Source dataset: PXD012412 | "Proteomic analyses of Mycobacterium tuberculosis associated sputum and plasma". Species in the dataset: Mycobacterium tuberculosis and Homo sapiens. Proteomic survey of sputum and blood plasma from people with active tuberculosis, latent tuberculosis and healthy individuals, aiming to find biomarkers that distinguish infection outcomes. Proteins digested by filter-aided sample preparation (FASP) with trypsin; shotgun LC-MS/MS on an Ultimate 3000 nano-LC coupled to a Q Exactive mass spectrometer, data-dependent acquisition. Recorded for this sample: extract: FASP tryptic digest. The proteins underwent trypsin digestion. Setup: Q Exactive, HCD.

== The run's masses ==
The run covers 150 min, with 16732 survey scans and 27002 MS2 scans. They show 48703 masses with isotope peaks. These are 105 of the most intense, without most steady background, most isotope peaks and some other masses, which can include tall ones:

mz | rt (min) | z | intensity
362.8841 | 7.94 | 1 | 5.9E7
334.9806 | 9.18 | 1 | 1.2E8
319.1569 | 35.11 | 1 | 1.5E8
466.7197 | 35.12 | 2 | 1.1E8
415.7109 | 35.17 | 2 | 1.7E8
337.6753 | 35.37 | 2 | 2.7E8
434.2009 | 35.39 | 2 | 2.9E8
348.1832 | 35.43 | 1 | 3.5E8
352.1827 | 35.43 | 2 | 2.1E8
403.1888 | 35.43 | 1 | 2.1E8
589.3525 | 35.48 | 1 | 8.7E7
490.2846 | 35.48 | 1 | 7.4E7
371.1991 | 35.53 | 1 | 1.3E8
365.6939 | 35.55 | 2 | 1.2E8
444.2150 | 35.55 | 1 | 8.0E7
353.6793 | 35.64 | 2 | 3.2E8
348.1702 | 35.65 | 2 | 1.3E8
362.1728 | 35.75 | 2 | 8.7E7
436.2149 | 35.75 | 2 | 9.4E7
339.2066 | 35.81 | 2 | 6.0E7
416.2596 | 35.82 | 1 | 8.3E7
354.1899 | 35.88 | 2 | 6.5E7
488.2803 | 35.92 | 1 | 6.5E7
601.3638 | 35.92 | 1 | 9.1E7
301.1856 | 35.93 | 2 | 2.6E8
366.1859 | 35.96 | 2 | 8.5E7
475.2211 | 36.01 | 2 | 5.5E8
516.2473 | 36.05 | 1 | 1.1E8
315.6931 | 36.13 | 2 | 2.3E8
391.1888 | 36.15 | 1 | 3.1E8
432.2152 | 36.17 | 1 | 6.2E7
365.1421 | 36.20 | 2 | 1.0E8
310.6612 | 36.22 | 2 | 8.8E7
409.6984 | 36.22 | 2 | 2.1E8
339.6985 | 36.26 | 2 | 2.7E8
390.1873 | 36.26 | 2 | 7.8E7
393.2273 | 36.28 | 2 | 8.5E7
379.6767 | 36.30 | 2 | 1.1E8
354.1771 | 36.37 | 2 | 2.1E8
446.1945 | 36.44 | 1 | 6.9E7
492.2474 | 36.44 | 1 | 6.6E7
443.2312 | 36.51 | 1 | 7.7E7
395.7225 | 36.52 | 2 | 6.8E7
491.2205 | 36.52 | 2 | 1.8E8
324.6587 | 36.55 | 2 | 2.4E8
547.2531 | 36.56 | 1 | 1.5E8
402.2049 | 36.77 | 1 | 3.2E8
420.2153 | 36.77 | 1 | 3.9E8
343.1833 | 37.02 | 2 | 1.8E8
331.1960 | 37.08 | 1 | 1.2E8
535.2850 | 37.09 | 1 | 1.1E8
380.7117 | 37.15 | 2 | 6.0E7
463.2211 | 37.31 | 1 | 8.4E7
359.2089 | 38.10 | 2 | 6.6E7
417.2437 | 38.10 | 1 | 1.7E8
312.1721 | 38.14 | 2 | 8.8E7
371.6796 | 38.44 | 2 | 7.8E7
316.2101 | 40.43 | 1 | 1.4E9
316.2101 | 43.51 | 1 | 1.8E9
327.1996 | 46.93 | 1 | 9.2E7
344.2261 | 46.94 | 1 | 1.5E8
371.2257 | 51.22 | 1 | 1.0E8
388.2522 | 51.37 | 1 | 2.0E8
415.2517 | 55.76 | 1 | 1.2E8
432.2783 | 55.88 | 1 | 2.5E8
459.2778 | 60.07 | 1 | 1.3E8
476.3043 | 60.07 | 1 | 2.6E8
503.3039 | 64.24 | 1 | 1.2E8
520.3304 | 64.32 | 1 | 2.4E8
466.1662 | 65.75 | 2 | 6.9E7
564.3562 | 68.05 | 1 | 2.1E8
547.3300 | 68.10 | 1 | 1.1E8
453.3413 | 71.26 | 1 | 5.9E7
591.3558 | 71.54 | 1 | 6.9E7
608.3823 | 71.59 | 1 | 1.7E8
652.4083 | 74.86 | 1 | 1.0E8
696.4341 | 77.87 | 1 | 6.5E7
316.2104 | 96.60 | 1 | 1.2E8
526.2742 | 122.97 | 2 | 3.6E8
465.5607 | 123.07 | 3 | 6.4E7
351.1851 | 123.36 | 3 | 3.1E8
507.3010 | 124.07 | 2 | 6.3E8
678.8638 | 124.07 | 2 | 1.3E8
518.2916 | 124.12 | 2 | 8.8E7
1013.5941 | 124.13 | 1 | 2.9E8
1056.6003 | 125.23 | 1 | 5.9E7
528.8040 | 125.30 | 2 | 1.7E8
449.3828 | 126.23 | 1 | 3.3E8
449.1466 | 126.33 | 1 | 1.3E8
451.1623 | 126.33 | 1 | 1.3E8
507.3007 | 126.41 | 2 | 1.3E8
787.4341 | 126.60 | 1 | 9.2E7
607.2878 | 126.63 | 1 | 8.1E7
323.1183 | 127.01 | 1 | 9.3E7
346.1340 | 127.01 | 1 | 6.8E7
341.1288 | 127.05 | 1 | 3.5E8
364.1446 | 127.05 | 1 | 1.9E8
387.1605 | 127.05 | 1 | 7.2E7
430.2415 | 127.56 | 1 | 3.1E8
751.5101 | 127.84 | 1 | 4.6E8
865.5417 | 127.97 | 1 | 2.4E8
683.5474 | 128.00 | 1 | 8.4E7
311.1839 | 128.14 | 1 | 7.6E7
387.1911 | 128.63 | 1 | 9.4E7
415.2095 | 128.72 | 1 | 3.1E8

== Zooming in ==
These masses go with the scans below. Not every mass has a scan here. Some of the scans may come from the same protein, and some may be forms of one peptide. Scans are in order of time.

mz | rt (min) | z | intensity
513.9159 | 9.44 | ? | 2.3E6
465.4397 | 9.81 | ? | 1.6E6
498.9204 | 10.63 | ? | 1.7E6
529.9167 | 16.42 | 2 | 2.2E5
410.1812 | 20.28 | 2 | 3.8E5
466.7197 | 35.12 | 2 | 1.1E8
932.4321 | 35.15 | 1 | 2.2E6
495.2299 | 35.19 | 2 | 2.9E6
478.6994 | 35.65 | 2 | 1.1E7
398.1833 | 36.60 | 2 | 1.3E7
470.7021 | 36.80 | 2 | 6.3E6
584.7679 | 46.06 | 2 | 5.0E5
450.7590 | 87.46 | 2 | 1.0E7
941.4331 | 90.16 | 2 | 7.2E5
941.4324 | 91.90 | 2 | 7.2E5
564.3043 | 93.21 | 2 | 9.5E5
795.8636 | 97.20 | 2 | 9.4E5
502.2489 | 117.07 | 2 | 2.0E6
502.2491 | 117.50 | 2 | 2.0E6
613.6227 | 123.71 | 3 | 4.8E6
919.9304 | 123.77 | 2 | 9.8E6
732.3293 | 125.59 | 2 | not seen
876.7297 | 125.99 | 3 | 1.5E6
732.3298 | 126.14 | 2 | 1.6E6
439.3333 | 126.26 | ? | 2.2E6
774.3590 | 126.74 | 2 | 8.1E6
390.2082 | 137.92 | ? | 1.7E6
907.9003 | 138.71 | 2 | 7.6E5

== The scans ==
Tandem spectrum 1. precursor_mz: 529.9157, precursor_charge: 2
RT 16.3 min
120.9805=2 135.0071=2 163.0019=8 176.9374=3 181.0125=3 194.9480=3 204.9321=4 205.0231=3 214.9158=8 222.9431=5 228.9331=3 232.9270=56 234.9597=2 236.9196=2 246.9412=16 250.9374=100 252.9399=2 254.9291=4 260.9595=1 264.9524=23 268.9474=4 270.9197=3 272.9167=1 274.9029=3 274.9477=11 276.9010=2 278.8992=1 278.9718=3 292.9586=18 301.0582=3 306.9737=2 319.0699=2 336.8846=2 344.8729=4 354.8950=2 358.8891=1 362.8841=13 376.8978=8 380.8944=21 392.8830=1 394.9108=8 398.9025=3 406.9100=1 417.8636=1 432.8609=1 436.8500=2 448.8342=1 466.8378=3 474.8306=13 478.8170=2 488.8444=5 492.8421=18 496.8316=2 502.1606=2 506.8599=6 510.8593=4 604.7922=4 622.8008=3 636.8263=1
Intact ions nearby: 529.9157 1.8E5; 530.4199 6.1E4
Leading candidate: unidentified

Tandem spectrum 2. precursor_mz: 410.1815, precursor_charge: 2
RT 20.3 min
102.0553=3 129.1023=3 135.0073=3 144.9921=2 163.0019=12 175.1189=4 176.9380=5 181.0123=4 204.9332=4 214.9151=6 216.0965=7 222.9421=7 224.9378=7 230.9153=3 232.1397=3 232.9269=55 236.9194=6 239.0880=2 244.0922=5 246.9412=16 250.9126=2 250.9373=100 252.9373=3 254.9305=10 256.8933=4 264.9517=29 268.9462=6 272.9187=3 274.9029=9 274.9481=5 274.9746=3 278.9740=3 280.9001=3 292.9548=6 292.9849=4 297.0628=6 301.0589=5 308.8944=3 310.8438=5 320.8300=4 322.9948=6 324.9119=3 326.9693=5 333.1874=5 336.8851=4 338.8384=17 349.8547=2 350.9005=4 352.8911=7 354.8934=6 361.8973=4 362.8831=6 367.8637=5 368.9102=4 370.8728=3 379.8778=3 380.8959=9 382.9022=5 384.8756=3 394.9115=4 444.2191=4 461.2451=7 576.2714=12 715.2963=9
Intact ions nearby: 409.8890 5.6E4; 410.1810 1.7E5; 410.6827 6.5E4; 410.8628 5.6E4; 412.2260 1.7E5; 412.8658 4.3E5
Leading candidate: NEDQTGR (prob. 90%)
Peak labels:
102.0553,E immonium
175.1189,y1+
216.0965,a2+
232.1397,y2+
244.0922,b2+
333.1874,y3+
444.2191,y4-NH3+
461.2451,y4+
576.2714,y5+

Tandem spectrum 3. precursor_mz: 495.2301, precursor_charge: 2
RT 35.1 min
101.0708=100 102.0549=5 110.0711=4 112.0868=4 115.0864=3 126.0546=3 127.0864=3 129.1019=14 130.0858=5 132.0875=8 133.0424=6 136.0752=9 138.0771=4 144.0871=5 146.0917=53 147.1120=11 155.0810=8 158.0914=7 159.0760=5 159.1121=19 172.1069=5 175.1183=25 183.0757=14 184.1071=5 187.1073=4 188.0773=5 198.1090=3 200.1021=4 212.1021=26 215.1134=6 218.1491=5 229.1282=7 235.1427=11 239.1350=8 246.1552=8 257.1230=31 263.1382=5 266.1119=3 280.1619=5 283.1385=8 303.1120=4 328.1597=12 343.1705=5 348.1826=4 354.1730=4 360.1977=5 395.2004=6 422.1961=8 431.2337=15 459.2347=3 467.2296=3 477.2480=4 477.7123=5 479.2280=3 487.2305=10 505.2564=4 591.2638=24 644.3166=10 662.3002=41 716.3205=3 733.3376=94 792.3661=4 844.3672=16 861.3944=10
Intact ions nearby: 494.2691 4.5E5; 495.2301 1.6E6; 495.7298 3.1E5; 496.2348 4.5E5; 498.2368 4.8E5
Leading candidate: [Carbamidomethyl]-AQAAC[Carbamidomethyl]ANAR (prob. 90%)
Peak labels:
101.0708,a1+
112.0868,R-NH3 immonium
133.0424,C(cam) immonium
158.0914,y1-NH3+
172.1069,internal-QA-CO
175.1183,y1+
200.1021,internal-QA
229.1282,a2+
246.1552,y2+
257.1230,b2+
303.1120,internal-AAC[Carbamidomethyl]
328.1597,b3+
343.1705,y3-NH3+
360.1977,y3+
431.2337,y4+
591.2638,y5+
662.3002,y6+
733.3376,y7+
844.3672,y8-NH3+
861.3944,y8+

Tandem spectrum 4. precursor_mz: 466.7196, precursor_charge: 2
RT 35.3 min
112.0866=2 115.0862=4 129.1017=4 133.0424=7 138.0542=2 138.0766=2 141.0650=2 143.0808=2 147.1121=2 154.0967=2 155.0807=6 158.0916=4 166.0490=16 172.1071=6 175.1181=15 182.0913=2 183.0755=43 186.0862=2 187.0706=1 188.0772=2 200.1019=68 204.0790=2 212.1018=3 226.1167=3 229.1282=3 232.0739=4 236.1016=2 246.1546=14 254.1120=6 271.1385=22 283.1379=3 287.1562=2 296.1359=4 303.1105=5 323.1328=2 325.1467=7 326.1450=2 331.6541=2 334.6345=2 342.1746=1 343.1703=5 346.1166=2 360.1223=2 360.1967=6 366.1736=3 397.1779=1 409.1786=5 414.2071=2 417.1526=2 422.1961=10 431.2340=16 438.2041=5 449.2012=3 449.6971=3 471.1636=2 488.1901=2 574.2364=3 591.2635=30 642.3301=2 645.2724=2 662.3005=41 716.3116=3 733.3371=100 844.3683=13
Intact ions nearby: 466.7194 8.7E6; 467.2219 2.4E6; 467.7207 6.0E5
Relative to scan 3, the neutral mass is about 57.02 Da lighter. Recurring here: that scan's y1+, y2+, y3+, y4+, y5+, y6+ and y7+. Shifted by that mass: scan 3's b2+ to 200.1019, b3+ to 271.1385.
Leading candidate: AQAAC[Carbamidomethyl]ANAR (prob. 99%)
Peak labels:
112.0866,R-NH3 immonium
115.0862,internal-AA-CO
133.0424,C(cam) immonium
143.0808,internal-AA
158.0916,y1-NH3+
172.1071,a2+
175.1181,y1+
182.0913,b2-H2O+
183.0755,b2-NH3+
186.0862,internal-AN
200.1019,b2+
204.0790,internal-AC[Carbamidomethyl]-CO
229.1282,y2-NH3+
232.0739,internal-AC[Carbamidomethyl]
246.1546,y2+
254.1120,b3-NH3+
271.1385,b3+
296.1359,y5++
303.1105,internal-AAC[Carbamidomethyl]
325.1467,b4-NH3+
331.6541,y6++
342.1746,b4+
343.1703,y3-NH3+
346.1166,internal-C[Carbamidomethyl]AN
360.1967,y3+
414.2071,y4-NH3+
417.1526,internal-AC[Carbamidomethyl]AN
431.2340,y4+
574.2364,y5-NH3+
591.2635,y5+
645.2724,y6-NH3+
662.3005,y6+
716.3116,y7-NH3+
733.3371,y7+
844.3683,y8-NH3+

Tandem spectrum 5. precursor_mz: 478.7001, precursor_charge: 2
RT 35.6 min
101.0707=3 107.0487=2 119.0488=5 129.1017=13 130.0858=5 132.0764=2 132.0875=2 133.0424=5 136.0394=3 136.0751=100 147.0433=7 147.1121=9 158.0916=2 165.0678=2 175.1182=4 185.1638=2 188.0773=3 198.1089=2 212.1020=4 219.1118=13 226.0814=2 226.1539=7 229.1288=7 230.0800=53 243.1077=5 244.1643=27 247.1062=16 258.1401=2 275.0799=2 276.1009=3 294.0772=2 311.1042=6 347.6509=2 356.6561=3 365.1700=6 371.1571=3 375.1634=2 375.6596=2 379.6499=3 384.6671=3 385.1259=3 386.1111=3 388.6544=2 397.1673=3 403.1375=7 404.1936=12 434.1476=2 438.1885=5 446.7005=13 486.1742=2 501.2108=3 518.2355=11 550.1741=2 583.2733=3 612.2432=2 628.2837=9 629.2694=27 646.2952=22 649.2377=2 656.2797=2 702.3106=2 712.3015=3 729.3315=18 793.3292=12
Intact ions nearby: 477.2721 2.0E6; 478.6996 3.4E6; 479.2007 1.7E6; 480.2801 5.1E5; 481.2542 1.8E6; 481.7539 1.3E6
Leading candidate: YM[Oxidation]QNC[Carbamidomethyl]PK (prob. 99%)
Peak labels:
101.0707,Q immonium
129.1017,y1-H2O+
130.0858,y1-NH3+
133.0424,C(cam) immonium
136.0751,Y immonium
147.1121,y1+
226.1539,y2-H2O+
243.1077,internal-QN
244.1643,y2+
247.1062,b2-CH4SO+
275.0799,internal-NC[Carbamidomethyl]
276.1009,internal-M[Oxidation]Q
311.1042,b2+
365.1700,y6-CH4SO++
375.1634,b3-CH4SO+
388.6544,y6-NH3++
397.1673,y6++
403.1375,internal-QNC[Carbamidomethyl]
404.1936,y3+
446.7005,parent-CH4SO++
501.2108,y4-NH3+
518.2355,y4+
550.1741,internal-M[Oxidation]QNC[Carbamidomethyl]
629.2694,y5-NH3+
646.2952,y5+
649.2377,b5-CH4SO+
729.3315,y6-CH4SO+
793.3292,y6+

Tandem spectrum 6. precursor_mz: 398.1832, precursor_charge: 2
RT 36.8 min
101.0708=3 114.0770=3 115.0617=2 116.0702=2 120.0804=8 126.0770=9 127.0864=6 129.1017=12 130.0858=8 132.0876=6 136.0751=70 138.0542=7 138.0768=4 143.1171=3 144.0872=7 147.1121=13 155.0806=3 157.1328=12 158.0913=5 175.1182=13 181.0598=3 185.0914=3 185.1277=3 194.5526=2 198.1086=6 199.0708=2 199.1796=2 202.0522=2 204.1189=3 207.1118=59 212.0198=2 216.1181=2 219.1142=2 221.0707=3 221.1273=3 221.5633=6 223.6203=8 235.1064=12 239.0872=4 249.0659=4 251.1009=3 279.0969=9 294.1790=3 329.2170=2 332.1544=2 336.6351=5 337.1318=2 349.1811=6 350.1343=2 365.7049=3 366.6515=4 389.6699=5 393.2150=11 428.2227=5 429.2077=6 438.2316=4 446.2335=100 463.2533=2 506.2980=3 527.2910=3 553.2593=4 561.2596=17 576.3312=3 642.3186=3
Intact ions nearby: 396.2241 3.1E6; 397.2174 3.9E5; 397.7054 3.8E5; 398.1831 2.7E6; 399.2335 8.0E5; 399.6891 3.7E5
Leading candidate: AYDPSSR (prob. 95%)
Peak labels:
136.0751,Y immonium
158.0913,y1-NH3+
175.1182,y1+
185.0914,internal-PS
207.1118,a2+
223.6203,y4++
235.1064,b2+
251.1009,internal-YD-CO
279.0969,internal-YD
332.1544,y3-NH3+
349.1811,y3+
350.1343,b3+
389.6699,parent-NH3++
428.2227,y4-H2O+
429.2077,y4-NH3+
446.2335,y4+
561.2596,y5+

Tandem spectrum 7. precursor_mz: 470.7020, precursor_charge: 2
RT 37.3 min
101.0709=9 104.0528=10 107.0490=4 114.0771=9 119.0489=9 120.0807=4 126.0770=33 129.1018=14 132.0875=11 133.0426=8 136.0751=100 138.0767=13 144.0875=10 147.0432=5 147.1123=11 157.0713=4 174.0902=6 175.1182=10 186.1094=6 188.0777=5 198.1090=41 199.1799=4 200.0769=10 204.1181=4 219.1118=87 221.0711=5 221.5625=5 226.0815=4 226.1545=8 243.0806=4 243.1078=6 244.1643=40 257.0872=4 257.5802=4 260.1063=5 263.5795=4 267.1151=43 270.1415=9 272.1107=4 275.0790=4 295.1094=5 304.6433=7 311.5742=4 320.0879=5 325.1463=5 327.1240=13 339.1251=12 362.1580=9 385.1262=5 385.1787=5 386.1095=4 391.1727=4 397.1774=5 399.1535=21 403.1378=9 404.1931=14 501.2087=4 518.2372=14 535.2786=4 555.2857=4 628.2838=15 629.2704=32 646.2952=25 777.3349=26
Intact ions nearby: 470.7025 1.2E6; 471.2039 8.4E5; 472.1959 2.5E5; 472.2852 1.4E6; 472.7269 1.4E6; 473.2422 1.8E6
Against scan 5, the neutral mass is about 16.00 Da lighter. The peaks in common include that scan's y1+, y2+, y3+, y4+ and y5+. Shifted by that mass: scan 5's b2+ to 295.1094, y6+ to 777.3349.
Leading candidate: YMQNC[Carbamidomethyl]PK (prob. 99%)
Peak labels:
101.0709,Q immonium
104.0528,M immonium
129.1018,y1-H2O+
133.0426,C(cam) immonium
136.0751,Y immonium
147.1123,y1+
226.1545,y2-H2O+
244.1643,y2+
267.1151,a2+
295.1094,b2+
403.1378,internal-QNC[Carbamidomethyl]
404.1931,y3+
501.2087,y4-NH3+
518.2372,y4+
629.2704,y5-NH3+
646.2952,y5+
777.3349,y6+

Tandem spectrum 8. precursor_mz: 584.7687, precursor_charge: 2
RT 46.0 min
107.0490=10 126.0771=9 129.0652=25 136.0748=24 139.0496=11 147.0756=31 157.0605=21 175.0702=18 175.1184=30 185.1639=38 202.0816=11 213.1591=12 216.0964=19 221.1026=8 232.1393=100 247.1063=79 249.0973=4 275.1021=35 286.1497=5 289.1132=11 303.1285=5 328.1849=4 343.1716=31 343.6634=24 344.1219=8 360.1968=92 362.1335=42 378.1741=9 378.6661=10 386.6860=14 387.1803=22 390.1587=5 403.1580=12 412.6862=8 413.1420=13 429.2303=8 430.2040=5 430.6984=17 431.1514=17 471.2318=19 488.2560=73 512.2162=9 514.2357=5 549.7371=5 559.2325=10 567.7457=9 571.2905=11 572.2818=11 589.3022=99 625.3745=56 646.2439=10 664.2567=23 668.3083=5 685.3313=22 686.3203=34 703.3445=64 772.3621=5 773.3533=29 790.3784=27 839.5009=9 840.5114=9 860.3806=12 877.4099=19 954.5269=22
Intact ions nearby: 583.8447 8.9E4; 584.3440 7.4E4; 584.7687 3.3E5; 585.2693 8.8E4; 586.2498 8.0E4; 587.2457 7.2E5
Leading candidate: QYSSNTQQGR (prob. 99%)
Peak labels:
136.0748,Y immonium
147.0756,internal-SS-CO
157.0605,internal-SS-H2O
175.0702,internal-SS
175.1184,y1+
202.0816,internal-SN
216.0964,internal-NT
232.1393,y2+
275.1021,b2-NH3+
286.1497,y5-H2O++
289.1132,internal-SSN
303.1285,internal-SNT
343.1716,y3-NH3+
343.6634,y6-NH3++
360.1968,y3+
362.1335,b3-NH3+
386.6860,y7-H2O++
387.1803,y7-NH3++
390.1587,internal-SSNT
430.2040,y8-H2O++
430.6984,y8-NH3++
471.2318,y4-NH3+
488.2560,y4+
571.2905,y5-H2O+
572.2818,y5-NH3+
589.3022,y5+
664.2567,b6-NH3+
685.3313,y6-H2O+
686.3203,y6-NH3+
703.3445,y6+
772.3621,y7-H2O+
773.3533,y7-NH3+
790.3784,y7+
860.3806,y8-NH3+
877.4099,y8+

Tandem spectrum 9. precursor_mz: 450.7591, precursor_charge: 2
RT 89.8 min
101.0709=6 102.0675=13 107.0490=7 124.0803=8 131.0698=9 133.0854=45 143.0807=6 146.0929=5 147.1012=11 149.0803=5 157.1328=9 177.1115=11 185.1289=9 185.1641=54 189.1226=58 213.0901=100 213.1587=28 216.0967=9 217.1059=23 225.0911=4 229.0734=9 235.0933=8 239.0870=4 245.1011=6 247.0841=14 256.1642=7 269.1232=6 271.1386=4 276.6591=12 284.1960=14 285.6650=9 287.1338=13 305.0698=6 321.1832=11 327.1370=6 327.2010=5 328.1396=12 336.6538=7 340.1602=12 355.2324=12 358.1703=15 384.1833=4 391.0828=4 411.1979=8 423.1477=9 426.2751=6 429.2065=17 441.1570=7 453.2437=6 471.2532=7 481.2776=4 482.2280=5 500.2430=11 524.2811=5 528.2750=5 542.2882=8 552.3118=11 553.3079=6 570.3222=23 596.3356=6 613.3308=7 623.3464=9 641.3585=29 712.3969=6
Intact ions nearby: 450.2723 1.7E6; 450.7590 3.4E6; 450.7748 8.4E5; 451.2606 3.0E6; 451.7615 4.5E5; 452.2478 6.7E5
Leading candidate: unassigned

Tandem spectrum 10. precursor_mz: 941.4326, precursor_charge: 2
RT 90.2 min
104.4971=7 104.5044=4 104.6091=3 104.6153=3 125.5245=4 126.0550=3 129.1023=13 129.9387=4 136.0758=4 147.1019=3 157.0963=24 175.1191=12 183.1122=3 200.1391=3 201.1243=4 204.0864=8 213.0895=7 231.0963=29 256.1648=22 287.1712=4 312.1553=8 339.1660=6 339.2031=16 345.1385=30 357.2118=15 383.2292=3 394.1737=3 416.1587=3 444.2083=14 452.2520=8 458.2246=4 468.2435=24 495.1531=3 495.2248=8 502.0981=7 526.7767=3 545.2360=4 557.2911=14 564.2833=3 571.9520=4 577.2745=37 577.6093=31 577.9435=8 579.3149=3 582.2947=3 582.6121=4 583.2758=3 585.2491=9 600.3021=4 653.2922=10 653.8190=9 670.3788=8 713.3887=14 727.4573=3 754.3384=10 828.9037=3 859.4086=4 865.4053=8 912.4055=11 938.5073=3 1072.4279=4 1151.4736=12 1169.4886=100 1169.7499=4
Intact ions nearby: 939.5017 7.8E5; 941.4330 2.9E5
Leading candidate: [Carbamyl]-IVTENIPC[Carbamidomethyl]GTTGTTC[Carbamidomethyl]SK (prob. 90%)
Peak labels:
129.1023,a1+
157.0963,b1+
183.1122,internal-VT-H2O
201.1243,internal-VT
231.0963,internal-TE
256.1648,b2+
339.2031,b3-H2O+
345.1385,internal-TEN
357.2118,b3+
394.1737,y3+
416.1587,internal-PC[Carbamidomethyl]GT
444.2083,internal-VTEN
458.2246,internal-TENI
468.2435,b4-H2O+
495.2248,y4+
583.2758,b5-NH3+
585.2491,y11++
600.3021,b5+
653.2922,y6+
713.3887,b6+
754.3384,y7+
912.4055,y9+
1072.4279,y10+
1151.4736,y11-H2O+
1169.4886,y11+

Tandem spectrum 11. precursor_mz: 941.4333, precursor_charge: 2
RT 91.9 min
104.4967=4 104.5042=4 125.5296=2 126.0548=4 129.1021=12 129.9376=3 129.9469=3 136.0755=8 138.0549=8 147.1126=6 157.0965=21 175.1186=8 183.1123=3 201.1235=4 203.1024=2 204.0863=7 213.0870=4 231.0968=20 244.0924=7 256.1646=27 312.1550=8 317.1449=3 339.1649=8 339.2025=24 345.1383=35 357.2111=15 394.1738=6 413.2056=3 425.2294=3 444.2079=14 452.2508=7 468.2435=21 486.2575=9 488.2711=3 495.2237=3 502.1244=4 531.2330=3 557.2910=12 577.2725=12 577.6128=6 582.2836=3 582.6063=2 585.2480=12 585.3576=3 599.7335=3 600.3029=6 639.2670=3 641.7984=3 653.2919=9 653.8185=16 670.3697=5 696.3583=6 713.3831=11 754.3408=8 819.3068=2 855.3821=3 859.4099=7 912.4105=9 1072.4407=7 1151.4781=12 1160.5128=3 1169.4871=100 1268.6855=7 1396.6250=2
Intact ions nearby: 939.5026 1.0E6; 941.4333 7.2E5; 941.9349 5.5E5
Same precursor as scan 10, but 2 min later. Shared peaks include that scan's y3+, y4+, y6+, y7+, y9+, y10+, y11+ and y11++.
Leading candidate: [Carbamyl]-IVTENIPC[Carbamidomethyl]GTTGTTC[Carbamidomethyl]SK (prob. 85%)
Peak labels:
129.1021,a1+
147.1126,y1+
157.0965,b1+
183.1123,internal-VT-H2O
201.1235,internal-VT
203.1024,internal-TT
213.0870,internal-TE-H2O
231.0968,internal-TE
244.0924,internal-EN
256.1646,b2+
317.1449,internal-GTTG
339.2025,b3-H2O+
345.1383,internal-TEN
357.2111,b3+
394.1738,y3+
444.2079,internal-VTEN
468.2435,b4-H2O+
486.2575,b4+
495.2237,y4+
582.2836,b5-H2O+
585.2480,y11++
600.3029,b5+
641.7984,y12++
653.2919,y6+
696.3583,b6-NH3+
713.3831,b6+
754.3408,y7+
855.3821,y8+
912.4105,y9+
1072.4407,y10+
1151.4781,y11-H2O+
1169.4871,y11+
1396.6250,y13+

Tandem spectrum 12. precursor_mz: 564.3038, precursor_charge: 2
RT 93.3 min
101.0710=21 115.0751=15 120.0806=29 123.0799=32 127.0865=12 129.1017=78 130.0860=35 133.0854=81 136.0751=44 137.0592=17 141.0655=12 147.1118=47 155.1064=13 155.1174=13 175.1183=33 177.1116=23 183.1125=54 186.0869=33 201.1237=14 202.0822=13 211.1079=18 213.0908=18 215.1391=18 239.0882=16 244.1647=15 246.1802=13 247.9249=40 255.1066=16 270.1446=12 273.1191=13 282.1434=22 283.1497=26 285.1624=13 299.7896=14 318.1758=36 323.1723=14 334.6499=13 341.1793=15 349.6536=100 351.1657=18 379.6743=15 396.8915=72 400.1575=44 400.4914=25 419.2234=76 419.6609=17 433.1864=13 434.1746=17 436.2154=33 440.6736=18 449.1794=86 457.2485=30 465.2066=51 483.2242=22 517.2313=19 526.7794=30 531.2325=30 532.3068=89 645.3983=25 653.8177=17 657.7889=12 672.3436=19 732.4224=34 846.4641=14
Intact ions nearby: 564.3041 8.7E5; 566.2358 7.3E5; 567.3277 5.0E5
Leading candidate: [Gln->pyro-Glu]-QVANSIITGNK (prob. 99%)
Peak labels:
101.0710,Q immonium
129.1017,y1-H2O+
130.0860,y1-NH3+
147.1118,y1+
183.1125,a2+
211.1079,b2+
255.1066,internal-ANS-H2O
273.1191,internal-ANS
282.1434,b3+
318.1758,y3+
419.2234,y4+
465.2066,b5-H2O+
532.3068,y5+
732.4224,y7+
846.4641,y8+

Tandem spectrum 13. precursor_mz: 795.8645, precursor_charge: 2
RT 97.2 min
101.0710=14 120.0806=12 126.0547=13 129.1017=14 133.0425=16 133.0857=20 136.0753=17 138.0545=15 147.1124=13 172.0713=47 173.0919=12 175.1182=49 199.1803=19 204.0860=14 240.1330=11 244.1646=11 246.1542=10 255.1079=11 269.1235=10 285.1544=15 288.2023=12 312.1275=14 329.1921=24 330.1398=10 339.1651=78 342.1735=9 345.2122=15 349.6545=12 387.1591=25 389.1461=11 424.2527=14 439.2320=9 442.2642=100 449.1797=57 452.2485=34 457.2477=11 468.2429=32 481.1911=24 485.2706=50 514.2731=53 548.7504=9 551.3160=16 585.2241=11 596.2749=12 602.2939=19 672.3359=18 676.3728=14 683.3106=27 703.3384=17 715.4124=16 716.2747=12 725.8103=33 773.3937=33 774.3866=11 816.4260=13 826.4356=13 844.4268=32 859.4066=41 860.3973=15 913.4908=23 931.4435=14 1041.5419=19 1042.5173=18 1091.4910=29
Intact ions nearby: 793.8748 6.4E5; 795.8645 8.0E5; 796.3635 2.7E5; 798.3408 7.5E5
Leading candidate: [Carbamyl]-GATGGLC[Carbamidomethyl]DLTC[Carbamidomethyl]PPTK (prob. 90%)
Peak labels:
129.1017,y1-H2O+
133.0425,C(cam) immonium
147.1124,y1+
172.0713,b2+
255.1079,b3-H2O+
312.1275,b4-H2O+
330.1398,b4+
345.2122,y3+
387.1591,b5+
389.1461,internal-LC[Carbamidomethyl]D
424.2527,y4-H2O+
442.2642,y4+
602.2939,y5+
703.3384,y6+
816.4260,y7+
931.4435,y8+
1091.4910,y9+

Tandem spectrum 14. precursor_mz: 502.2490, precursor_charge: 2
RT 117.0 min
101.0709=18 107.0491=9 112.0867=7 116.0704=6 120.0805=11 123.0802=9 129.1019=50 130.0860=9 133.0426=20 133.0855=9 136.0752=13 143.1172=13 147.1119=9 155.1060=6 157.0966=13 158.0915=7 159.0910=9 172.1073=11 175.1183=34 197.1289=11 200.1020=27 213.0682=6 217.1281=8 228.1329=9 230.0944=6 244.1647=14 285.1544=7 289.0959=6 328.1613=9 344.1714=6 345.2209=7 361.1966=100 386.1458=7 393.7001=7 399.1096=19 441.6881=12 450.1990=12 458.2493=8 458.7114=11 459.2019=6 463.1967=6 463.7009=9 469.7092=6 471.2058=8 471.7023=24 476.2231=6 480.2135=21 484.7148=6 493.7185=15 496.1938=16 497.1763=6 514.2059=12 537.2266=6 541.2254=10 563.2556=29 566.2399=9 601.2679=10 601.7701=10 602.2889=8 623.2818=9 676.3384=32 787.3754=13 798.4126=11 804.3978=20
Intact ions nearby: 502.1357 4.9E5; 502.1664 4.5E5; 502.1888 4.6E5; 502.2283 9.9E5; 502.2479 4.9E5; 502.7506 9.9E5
Leading candidate: [Carbamyl]-GVQLSDWR (prob. 85%)
Peak labels:
101.0709,Q immonium
112.0867,R-NH3 immonium
158.0915,y1-NH3+
159.0910,W immonium
172.1073,a2+
175.1183,y1+
200.1020,b2+
328.1613,b3+
344.1714,y2-NH3+
361.1966,y2+
393.7001,y6-H2O++
459.2019,y3-NH3+
476.2231,y3+
563.2556,y4+
676.3384,y5+
787.3754,y6-NH3+
804.3978,y6+

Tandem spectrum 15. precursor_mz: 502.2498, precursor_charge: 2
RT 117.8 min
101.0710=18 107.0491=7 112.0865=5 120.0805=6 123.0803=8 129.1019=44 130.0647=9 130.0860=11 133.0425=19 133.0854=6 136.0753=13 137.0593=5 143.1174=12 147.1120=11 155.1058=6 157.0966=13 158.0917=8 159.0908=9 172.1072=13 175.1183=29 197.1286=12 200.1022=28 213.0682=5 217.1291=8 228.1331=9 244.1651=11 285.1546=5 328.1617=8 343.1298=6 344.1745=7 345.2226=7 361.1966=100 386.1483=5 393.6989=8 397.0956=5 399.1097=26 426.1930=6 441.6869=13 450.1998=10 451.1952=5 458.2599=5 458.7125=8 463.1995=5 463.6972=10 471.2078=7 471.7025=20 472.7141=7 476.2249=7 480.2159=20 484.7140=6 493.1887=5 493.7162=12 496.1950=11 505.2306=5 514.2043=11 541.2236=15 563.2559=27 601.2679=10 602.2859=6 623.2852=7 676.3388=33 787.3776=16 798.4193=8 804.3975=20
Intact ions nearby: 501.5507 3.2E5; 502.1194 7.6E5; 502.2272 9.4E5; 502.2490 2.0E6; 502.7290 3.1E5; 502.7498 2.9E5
The same precursor as scan 14. The peaks in common include scan 14's b2+, b3+, y1+, y2+, y3+, y4+, y5+ and y6+.
Leading candidate: [Carbamyl]-GVQLSDWR (prob. 85%)
Peak labels:
101.0710,Q immonium
112.0865,R-NH3 immonium
158.0917,y1-NH3+
159.0908,W immonium
172.1072,a2+
175.1183,y1+
200.1022,b2+
328.1617,b3+
344.1745,y2-NH3+
361.1966,y2+
393.6989,y6-H2O++
476.2249,y3+
563.2559,y4+
676.3388,y5+
787.3776,y6-NH3+
804.3975,y6+

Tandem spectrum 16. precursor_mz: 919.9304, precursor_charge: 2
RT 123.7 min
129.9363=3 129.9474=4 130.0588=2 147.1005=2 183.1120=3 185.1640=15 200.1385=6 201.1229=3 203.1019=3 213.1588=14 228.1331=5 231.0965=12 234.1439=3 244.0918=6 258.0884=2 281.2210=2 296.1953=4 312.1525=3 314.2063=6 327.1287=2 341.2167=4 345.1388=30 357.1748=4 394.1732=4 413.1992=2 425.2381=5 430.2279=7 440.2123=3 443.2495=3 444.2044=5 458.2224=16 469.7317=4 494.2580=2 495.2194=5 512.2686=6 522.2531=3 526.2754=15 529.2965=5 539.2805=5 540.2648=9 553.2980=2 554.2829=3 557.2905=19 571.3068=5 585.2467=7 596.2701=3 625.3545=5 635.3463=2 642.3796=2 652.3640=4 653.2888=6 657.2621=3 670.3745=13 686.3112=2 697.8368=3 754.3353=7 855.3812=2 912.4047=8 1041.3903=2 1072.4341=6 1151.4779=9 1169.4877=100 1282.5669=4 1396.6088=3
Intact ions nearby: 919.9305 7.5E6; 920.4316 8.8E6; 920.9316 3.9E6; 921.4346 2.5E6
Relative to scan 10, this peptide measures about 43.00 Da lighter. The peaks in common include scan 10's y3+, y4+, y6+, y7+, y9+, y10+, y11+ and y11++. Shifted by that mass: scan 10's b2+ to 213.1588, b3+ to 314.2063, b5+ to 557.2905, b6+ to 670.3745.
Leading candidate: IVTENIPC[Carbamidomethyl]GTTGTTC[Carbamidomethyl]SK (prob. 99%)
Peak labels:
183.1120,internal-VT-H2O
185.1640,a2+
200.1385,internal-NI-CO
201.1229,internal-VT
203.1019,internal-TT
213.1588,b2+
228.1331,internal-NI
231.0965,internal-TE
234.1439,y2+
244.0918,internal-EN
258.0884,internal-PC[Carbamidomethyl]
296.1953,b3-H2O+
314.2063,b3+
327.1287,internal-TEN-H2O
345.1388,internal-TEN
357.1748,internal-ENI
394.1732,y3+
425.2381,b4-H2O+
443.2495,b4+
444.2044,internal-VTEN
458.2224,internal-TENI
495.2194,y4+
529.2965,a5+
539.2805,b5-H2O+
540.2648,b5-NH3+
557.2905,b5+
585.2467,y11++
596.2701,y5+
642.3796,a6+
652.3640,b6-H2O+
653.2888,y6+
670.3745,b6+
754.3353,y7+
855.3812,y8+
912.4047,y9+
1072.4341,y10+
1151.4779,y11-H2O+
1169.4877,y11+
1282.5669,y12+
1396.6088,y13+

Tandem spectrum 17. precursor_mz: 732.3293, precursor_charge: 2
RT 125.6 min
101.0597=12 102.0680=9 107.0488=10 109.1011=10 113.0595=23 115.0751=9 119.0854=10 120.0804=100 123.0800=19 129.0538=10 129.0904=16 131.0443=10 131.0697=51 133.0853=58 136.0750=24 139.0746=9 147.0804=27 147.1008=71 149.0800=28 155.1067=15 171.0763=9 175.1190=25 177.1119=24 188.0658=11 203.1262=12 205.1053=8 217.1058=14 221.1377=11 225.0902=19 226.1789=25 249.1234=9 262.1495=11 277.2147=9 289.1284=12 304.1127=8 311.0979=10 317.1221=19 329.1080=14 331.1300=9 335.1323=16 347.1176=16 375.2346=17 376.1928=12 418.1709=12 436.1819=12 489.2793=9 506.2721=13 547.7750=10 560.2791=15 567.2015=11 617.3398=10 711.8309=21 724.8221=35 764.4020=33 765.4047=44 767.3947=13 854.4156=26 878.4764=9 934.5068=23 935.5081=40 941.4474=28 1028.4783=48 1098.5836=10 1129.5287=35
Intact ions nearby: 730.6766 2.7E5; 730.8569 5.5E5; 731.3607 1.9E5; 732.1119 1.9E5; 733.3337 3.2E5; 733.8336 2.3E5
Leading candidate: [Carbamyl]-GSFTSSSNFMSIR (prob. 85%)
Peak labels:
120.0804,F immonium
175.1190,y1+
188.0658,b2+
317.1221,b3-H2O+
335.1323,b3+
375.2346,y3+
418.1709,b4-H2O+
436.1819,b4+
506.2721,y4+
854.4156,y7+
941.4474,y8+
1028.4783,y9+
1129.5287,y10+

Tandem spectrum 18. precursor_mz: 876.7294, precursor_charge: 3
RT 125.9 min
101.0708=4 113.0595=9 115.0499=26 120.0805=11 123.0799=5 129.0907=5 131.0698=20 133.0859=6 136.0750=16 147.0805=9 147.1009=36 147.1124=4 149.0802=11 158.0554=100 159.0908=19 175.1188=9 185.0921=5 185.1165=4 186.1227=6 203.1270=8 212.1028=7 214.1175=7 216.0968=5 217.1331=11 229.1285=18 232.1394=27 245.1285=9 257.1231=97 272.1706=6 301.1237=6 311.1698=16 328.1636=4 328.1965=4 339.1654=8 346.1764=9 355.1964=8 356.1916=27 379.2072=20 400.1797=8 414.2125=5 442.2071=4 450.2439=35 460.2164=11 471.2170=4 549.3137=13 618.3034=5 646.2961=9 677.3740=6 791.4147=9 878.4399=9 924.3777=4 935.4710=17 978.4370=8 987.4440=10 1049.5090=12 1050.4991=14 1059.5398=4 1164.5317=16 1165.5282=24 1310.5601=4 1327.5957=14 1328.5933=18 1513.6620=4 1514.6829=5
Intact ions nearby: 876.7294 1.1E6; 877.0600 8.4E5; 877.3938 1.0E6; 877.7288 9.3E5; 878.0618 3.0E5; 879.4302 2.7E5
Leading candidate: [Carbamyl]-NVVDGQPFTNWYDNGSNQVAFGR (prob. 90%)
Peak labels:
101.0708,Q immonium
120.0805,F immonium
136.0750,Y immonium
158.0554,b1+
159.0908,W immonium
175.1188,y1+
216.0968,internal-TN
217.1331,internal-PF-CO
229.1285,a2+
232.1394,y2+
245.1285,internal-PF
257.1231,b2+
328.1636,internal-PFT-H2O
328.1965,a3+
339.1654,b3-NH3+
346.1764,internal-PFT
356.1916,b3+
379.2072,y3+
400.1797,internal-VDGQ
450.2439,y4+
460.2164,internal-PFTN
471.2170,b4+
549.3137,y5+
646.2961,internal-PFTNW
677.3740,y6+
791.4147,y7+
878.4399,y8+
935.4710,y9+
978.4370,y17-NH3++
1049.5090,y10+
1164.5317,y11+
1310.5601,y12-NH3+
1327.5957,y12+
1328.5933,y12+ isotope
1513.6620,y13+

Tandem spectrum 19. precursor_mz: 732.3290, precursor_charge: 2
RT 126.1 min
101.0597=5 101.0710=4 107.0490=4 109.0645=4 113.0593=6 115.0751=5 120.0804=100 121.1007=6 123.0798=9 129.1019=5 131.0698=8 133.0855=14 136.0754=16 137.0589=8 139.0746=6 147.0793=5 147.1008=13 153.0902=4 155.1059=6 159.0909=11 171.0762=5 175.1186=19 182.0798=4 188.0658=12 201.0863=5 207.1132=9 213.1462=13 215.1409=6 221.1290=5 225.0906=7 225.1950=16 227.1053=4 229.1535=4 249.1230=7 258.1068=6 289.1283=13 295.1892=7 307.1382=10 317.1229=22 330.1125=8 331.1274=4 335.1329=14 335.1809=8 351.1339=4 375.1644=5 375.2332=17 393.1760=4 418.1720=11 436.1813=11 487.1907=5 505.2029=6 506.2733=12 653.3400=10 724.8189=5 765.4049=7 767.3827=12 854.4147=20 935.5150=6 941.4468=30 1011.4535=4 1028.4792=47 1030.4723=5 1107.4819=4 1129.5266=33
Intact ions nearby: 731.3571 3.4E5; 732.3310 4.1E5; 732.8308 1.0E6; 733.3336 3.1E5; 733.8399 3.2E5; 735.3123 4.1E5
The same precursor as scan 17 and at about the same time. The peaks in common include that scan's b4+, y1+, y3+, y4+, y7+, y8+, y9+ and y10+.
Leading candidate: [Carbamyl]-GSFTSSSNFMSIR (prob. 85%)
Peak labels:
120.0804,F immonium
175.1186,y1+
188.0658,b2+
221.1290,internal-FT-CO
249.1230,internal-FT
307.1382,a3+
317.1229,b3-H2O+
335.1329,b3+
375.2332,y3+
418.1720,b4-H2O+
436.1813,b4+
505.2029,b5-H2O+
506.2733,y4+
653.3400,y5+
767.3827,y6+
854.4147,y7+
941.4468,y8+
1011.4535,y9-NH3+
1028.4792,y9+
1129.5266,y10+

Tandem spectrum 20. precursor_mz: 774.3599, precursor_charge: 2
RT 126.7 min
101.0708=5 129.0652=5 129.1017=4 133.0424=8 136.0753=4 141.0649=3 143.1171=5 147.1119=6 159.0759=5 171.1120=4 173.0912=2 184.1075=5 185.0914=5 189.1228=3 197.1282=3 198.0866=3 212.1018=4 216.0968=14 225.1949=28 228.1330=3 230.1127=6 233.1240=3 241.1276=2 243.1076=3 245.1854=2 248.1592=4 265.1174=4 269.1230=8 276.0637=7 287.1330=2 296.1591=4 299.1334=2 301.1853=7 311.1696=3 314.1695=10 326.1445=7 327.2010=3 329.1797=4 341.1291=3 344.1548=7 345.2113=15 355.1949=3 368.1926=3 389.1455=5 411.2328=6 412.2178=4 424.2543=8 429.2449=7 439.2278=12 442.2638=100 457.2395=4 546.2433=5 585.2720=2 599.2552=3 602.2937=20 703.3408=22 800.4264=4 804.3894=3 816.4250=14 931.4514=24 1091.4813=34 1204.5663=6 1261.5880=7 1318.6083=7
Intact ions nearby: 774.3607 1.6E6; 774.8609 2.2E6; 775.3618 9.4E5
Relative to scan 13, this peptide measures about 43.01 Da lighter. Shared peaks include that scan's y1+, y3+, y4+, y5+, y6+, y7+, y8+ and y9+. Moved by the same mass: that scan's b2+ to 129.0652, b4+ to 287.1330, b5+ to 344.1548.
Leading candidate: GATGGLC[Carbamidomethyl]DLTC[Carbamidomethyl]PPTK (prob. 99%)
Peak labels:
101.0708,a2+
129.0652,b2+
129.1017,y1-H2O+
133.0424,C(cam) immonium
141.0649,internal-TG-H2O
143.1171,internal-GL-CO
147.1119,y1+
159.0759,internal-TG
171.1120,internal-GL
173.0912,internal-AT
198.0866,internal-TGG-H2O
212.1018,b3-H2O+
216.0968,internal-TGG
228.1330,internal-GGL
230.1127,b3+
248.1592,y2+
269.1230,b4-H2O+
276.0637,internal-C[Carbamidomethyl]D
287.1330,b4+
296.1591,internal-PPT
326.1445,b5-H2O+
327.2010,y3-H2O+
329.1797,internal-TGGL
344.1548,b5+
345.2113,y3+
389.1455,internal-LC[Carbamidomethyl]D
424.2543,y4-H2O+
429.2449,a6+
439.2278,b6-H2O+
442.2638,y4+
457.2395,b6+
546.2433,y9++
585.2720,y5-NH3+
599.2552,b7-H2O+
602.2937,y5+
703.3408,y6+
816.4250,y7+
931.4514,y8+
1091.4813,y9+
1204.5663,y10+
1261.5880,y11+
1318.6083,y12+

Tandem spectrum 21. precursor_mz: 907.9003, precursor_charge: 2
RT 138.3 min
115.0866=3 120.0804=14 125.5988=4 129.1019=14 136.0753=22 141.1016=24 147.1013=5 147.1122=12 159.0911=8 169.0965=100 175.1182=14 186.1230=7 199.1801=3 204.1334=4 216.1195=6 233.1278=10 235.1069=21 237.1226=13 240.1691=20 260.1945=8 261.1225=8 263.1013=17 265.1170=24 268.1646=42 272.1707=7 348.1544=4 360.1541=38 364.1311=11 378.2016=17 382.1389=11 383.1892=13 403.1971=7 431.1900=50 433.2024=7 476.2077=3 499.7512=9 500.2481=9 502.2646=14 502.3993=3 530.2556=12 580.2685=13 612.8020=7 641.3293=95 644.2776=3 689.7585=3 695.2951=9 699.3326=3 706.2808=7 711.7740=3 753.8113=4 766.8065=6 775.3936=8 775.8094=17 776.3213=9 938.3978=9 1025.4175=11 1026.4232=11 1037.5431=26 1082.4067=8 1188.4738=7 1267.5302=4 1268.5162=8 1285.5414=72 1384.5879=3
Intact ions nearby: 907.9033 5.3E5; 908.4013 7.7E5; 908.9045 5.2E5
Leading candidate: DFPAVPYSGWDFNDGK (prob. 99%)
Peak labels:
120.0804,F immonium
129.1019,y1-H2O+
136.0753,Y immonium
147.1122,y1+
159.0911,W immonium
186.1230,y2-H2O+
204.1334,y2+
235.1069,a2+
263.1013,b2+
268.1646,internal-PAV
348.1544,internal-PYS
360.1541,b3+
403.1971,a4+
431.1900,b4+
433.2024,y4+
502.2646,a5+
530.2556,b5+
580.2685,y5+
695.2951,y6+
706.2808,internal-PYSGWD
938.3978,y8+
1025.4175,y9+
1026.4232,y9+ isotope
1267.5302,y11-H2O+
1268.5162,y11-NH3+
1285.5414,y11+

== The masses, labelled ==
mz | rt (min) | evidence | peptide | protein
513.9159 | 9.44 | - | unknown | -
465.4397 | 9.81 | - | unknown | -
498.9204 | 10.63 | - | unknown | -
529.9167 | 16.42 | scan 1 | unknown | -
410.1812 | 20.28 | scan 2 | NEDQTGR | MUC5B
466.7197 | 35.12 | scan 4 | AQAAC[Carbamidomethyl]ANAR | MUC5B
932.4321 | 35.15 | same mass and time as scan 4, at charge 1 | AQAAC[Carbamidomethyl]ANAR | MUC5B
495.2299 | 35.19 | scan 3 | [Carbamidomethyl]-AQAAC[Carbamidomethyl]ANAR | MUC5B
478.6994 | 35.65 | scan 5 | YM[Oxidation]QNC[Carbamidomethyl]PK | MUC5B
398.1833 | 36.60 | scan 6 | AYDPSSR | DMBT1
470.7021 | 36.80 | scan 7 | YMQNC[Carbamidomethyl]PK | MUC5B
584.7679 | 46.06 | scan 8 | QYSSNTQQGR | AMY1A
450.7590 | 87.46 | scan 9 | unknown | -
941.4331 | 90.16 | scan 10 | [Carbamyl]-IVTENIPC[Carbamidomethyl]GTTGTTC[Carbamidomethyl]SK | MUC5B
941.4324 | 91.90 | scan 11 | [Carbamyl]-IVTENIPC[Carbamidomethyl]GTTGTTC[Carbamidomethyl]SK | MUC5B
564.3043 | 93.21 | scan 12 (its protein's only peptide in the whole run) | [Gln->pyro-Glu]-QVANSIITGNK | TMPRSS11B (rests on one peptide)
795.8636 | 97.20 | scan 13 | [Carbamyl]-GATGGLC[Carbamidomethyl]DLTC[Carbamidomethyl]PPTK | MUC5B
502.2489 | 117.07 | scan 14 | [Carbamyl]-GVQLSDWR | MUC5B
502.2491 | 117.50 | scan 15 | [Carbamyl]-GVQLSDWR | MUC5B
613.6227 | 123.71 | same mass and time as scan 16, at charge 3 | IVTENIPC[Carbamidomethyl]GTTGTTC[Carbamidomethyl]SK | MUC5B
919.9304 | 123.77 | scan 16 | IVTENIPC[Carbamidomethyl]GTTGTTC[Carbamidomethyl]SK | MUC5B
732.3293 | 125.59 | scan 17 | [Carbamyl]-GSFTSSSNFMSIR | DMBT1
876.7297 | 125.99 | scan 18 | [Carbamyl]-NVVDGQPFTNWYDNGSNQVAFGR | AMY1A (or a close relative)
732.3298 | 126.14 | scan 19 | [Carbamyl]-GSFTSSSNFMSIR | DMBT1
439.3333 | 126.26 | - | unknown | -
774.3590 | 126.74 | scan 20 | GATGGLC[Carbamidomethyl]DLTC[Carbamidomethyl]PPTK | MUC5B
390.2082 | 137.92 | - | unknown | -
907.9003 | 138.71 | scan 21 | DFPAVPYSGWDFNDGK | AMY1A (or a close relative)

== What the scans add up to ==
- Scans 2, 3, 4, 5, 7, 10, 11, 13, 14, 15, 16 and 20: 6 peptides of Mucin-5B (MUC5B, Q9HC84). These scans cover residues 593-601, 677-684, 691-697, 937-953, 1859-1865 and 5349-5363 of its 5762 residues.
- Scans 6, 17 and 19: 2 peptides of Scavenger receptor cysteine-rich domain-containing protein DMBT1 (DMBT1, Q9UGM3). These scans cover residues 2086-2098 and 2367-2373 of its 2413 residues.
- Scans 8, 18 and 21: 3 peptides of Alpha-amylase 1A (AMY1A, P0DUB6). These scans cover residues 16-25, 140-155 and 414-436 of its 511 residues. 2 of the peptides could also come from a close relative.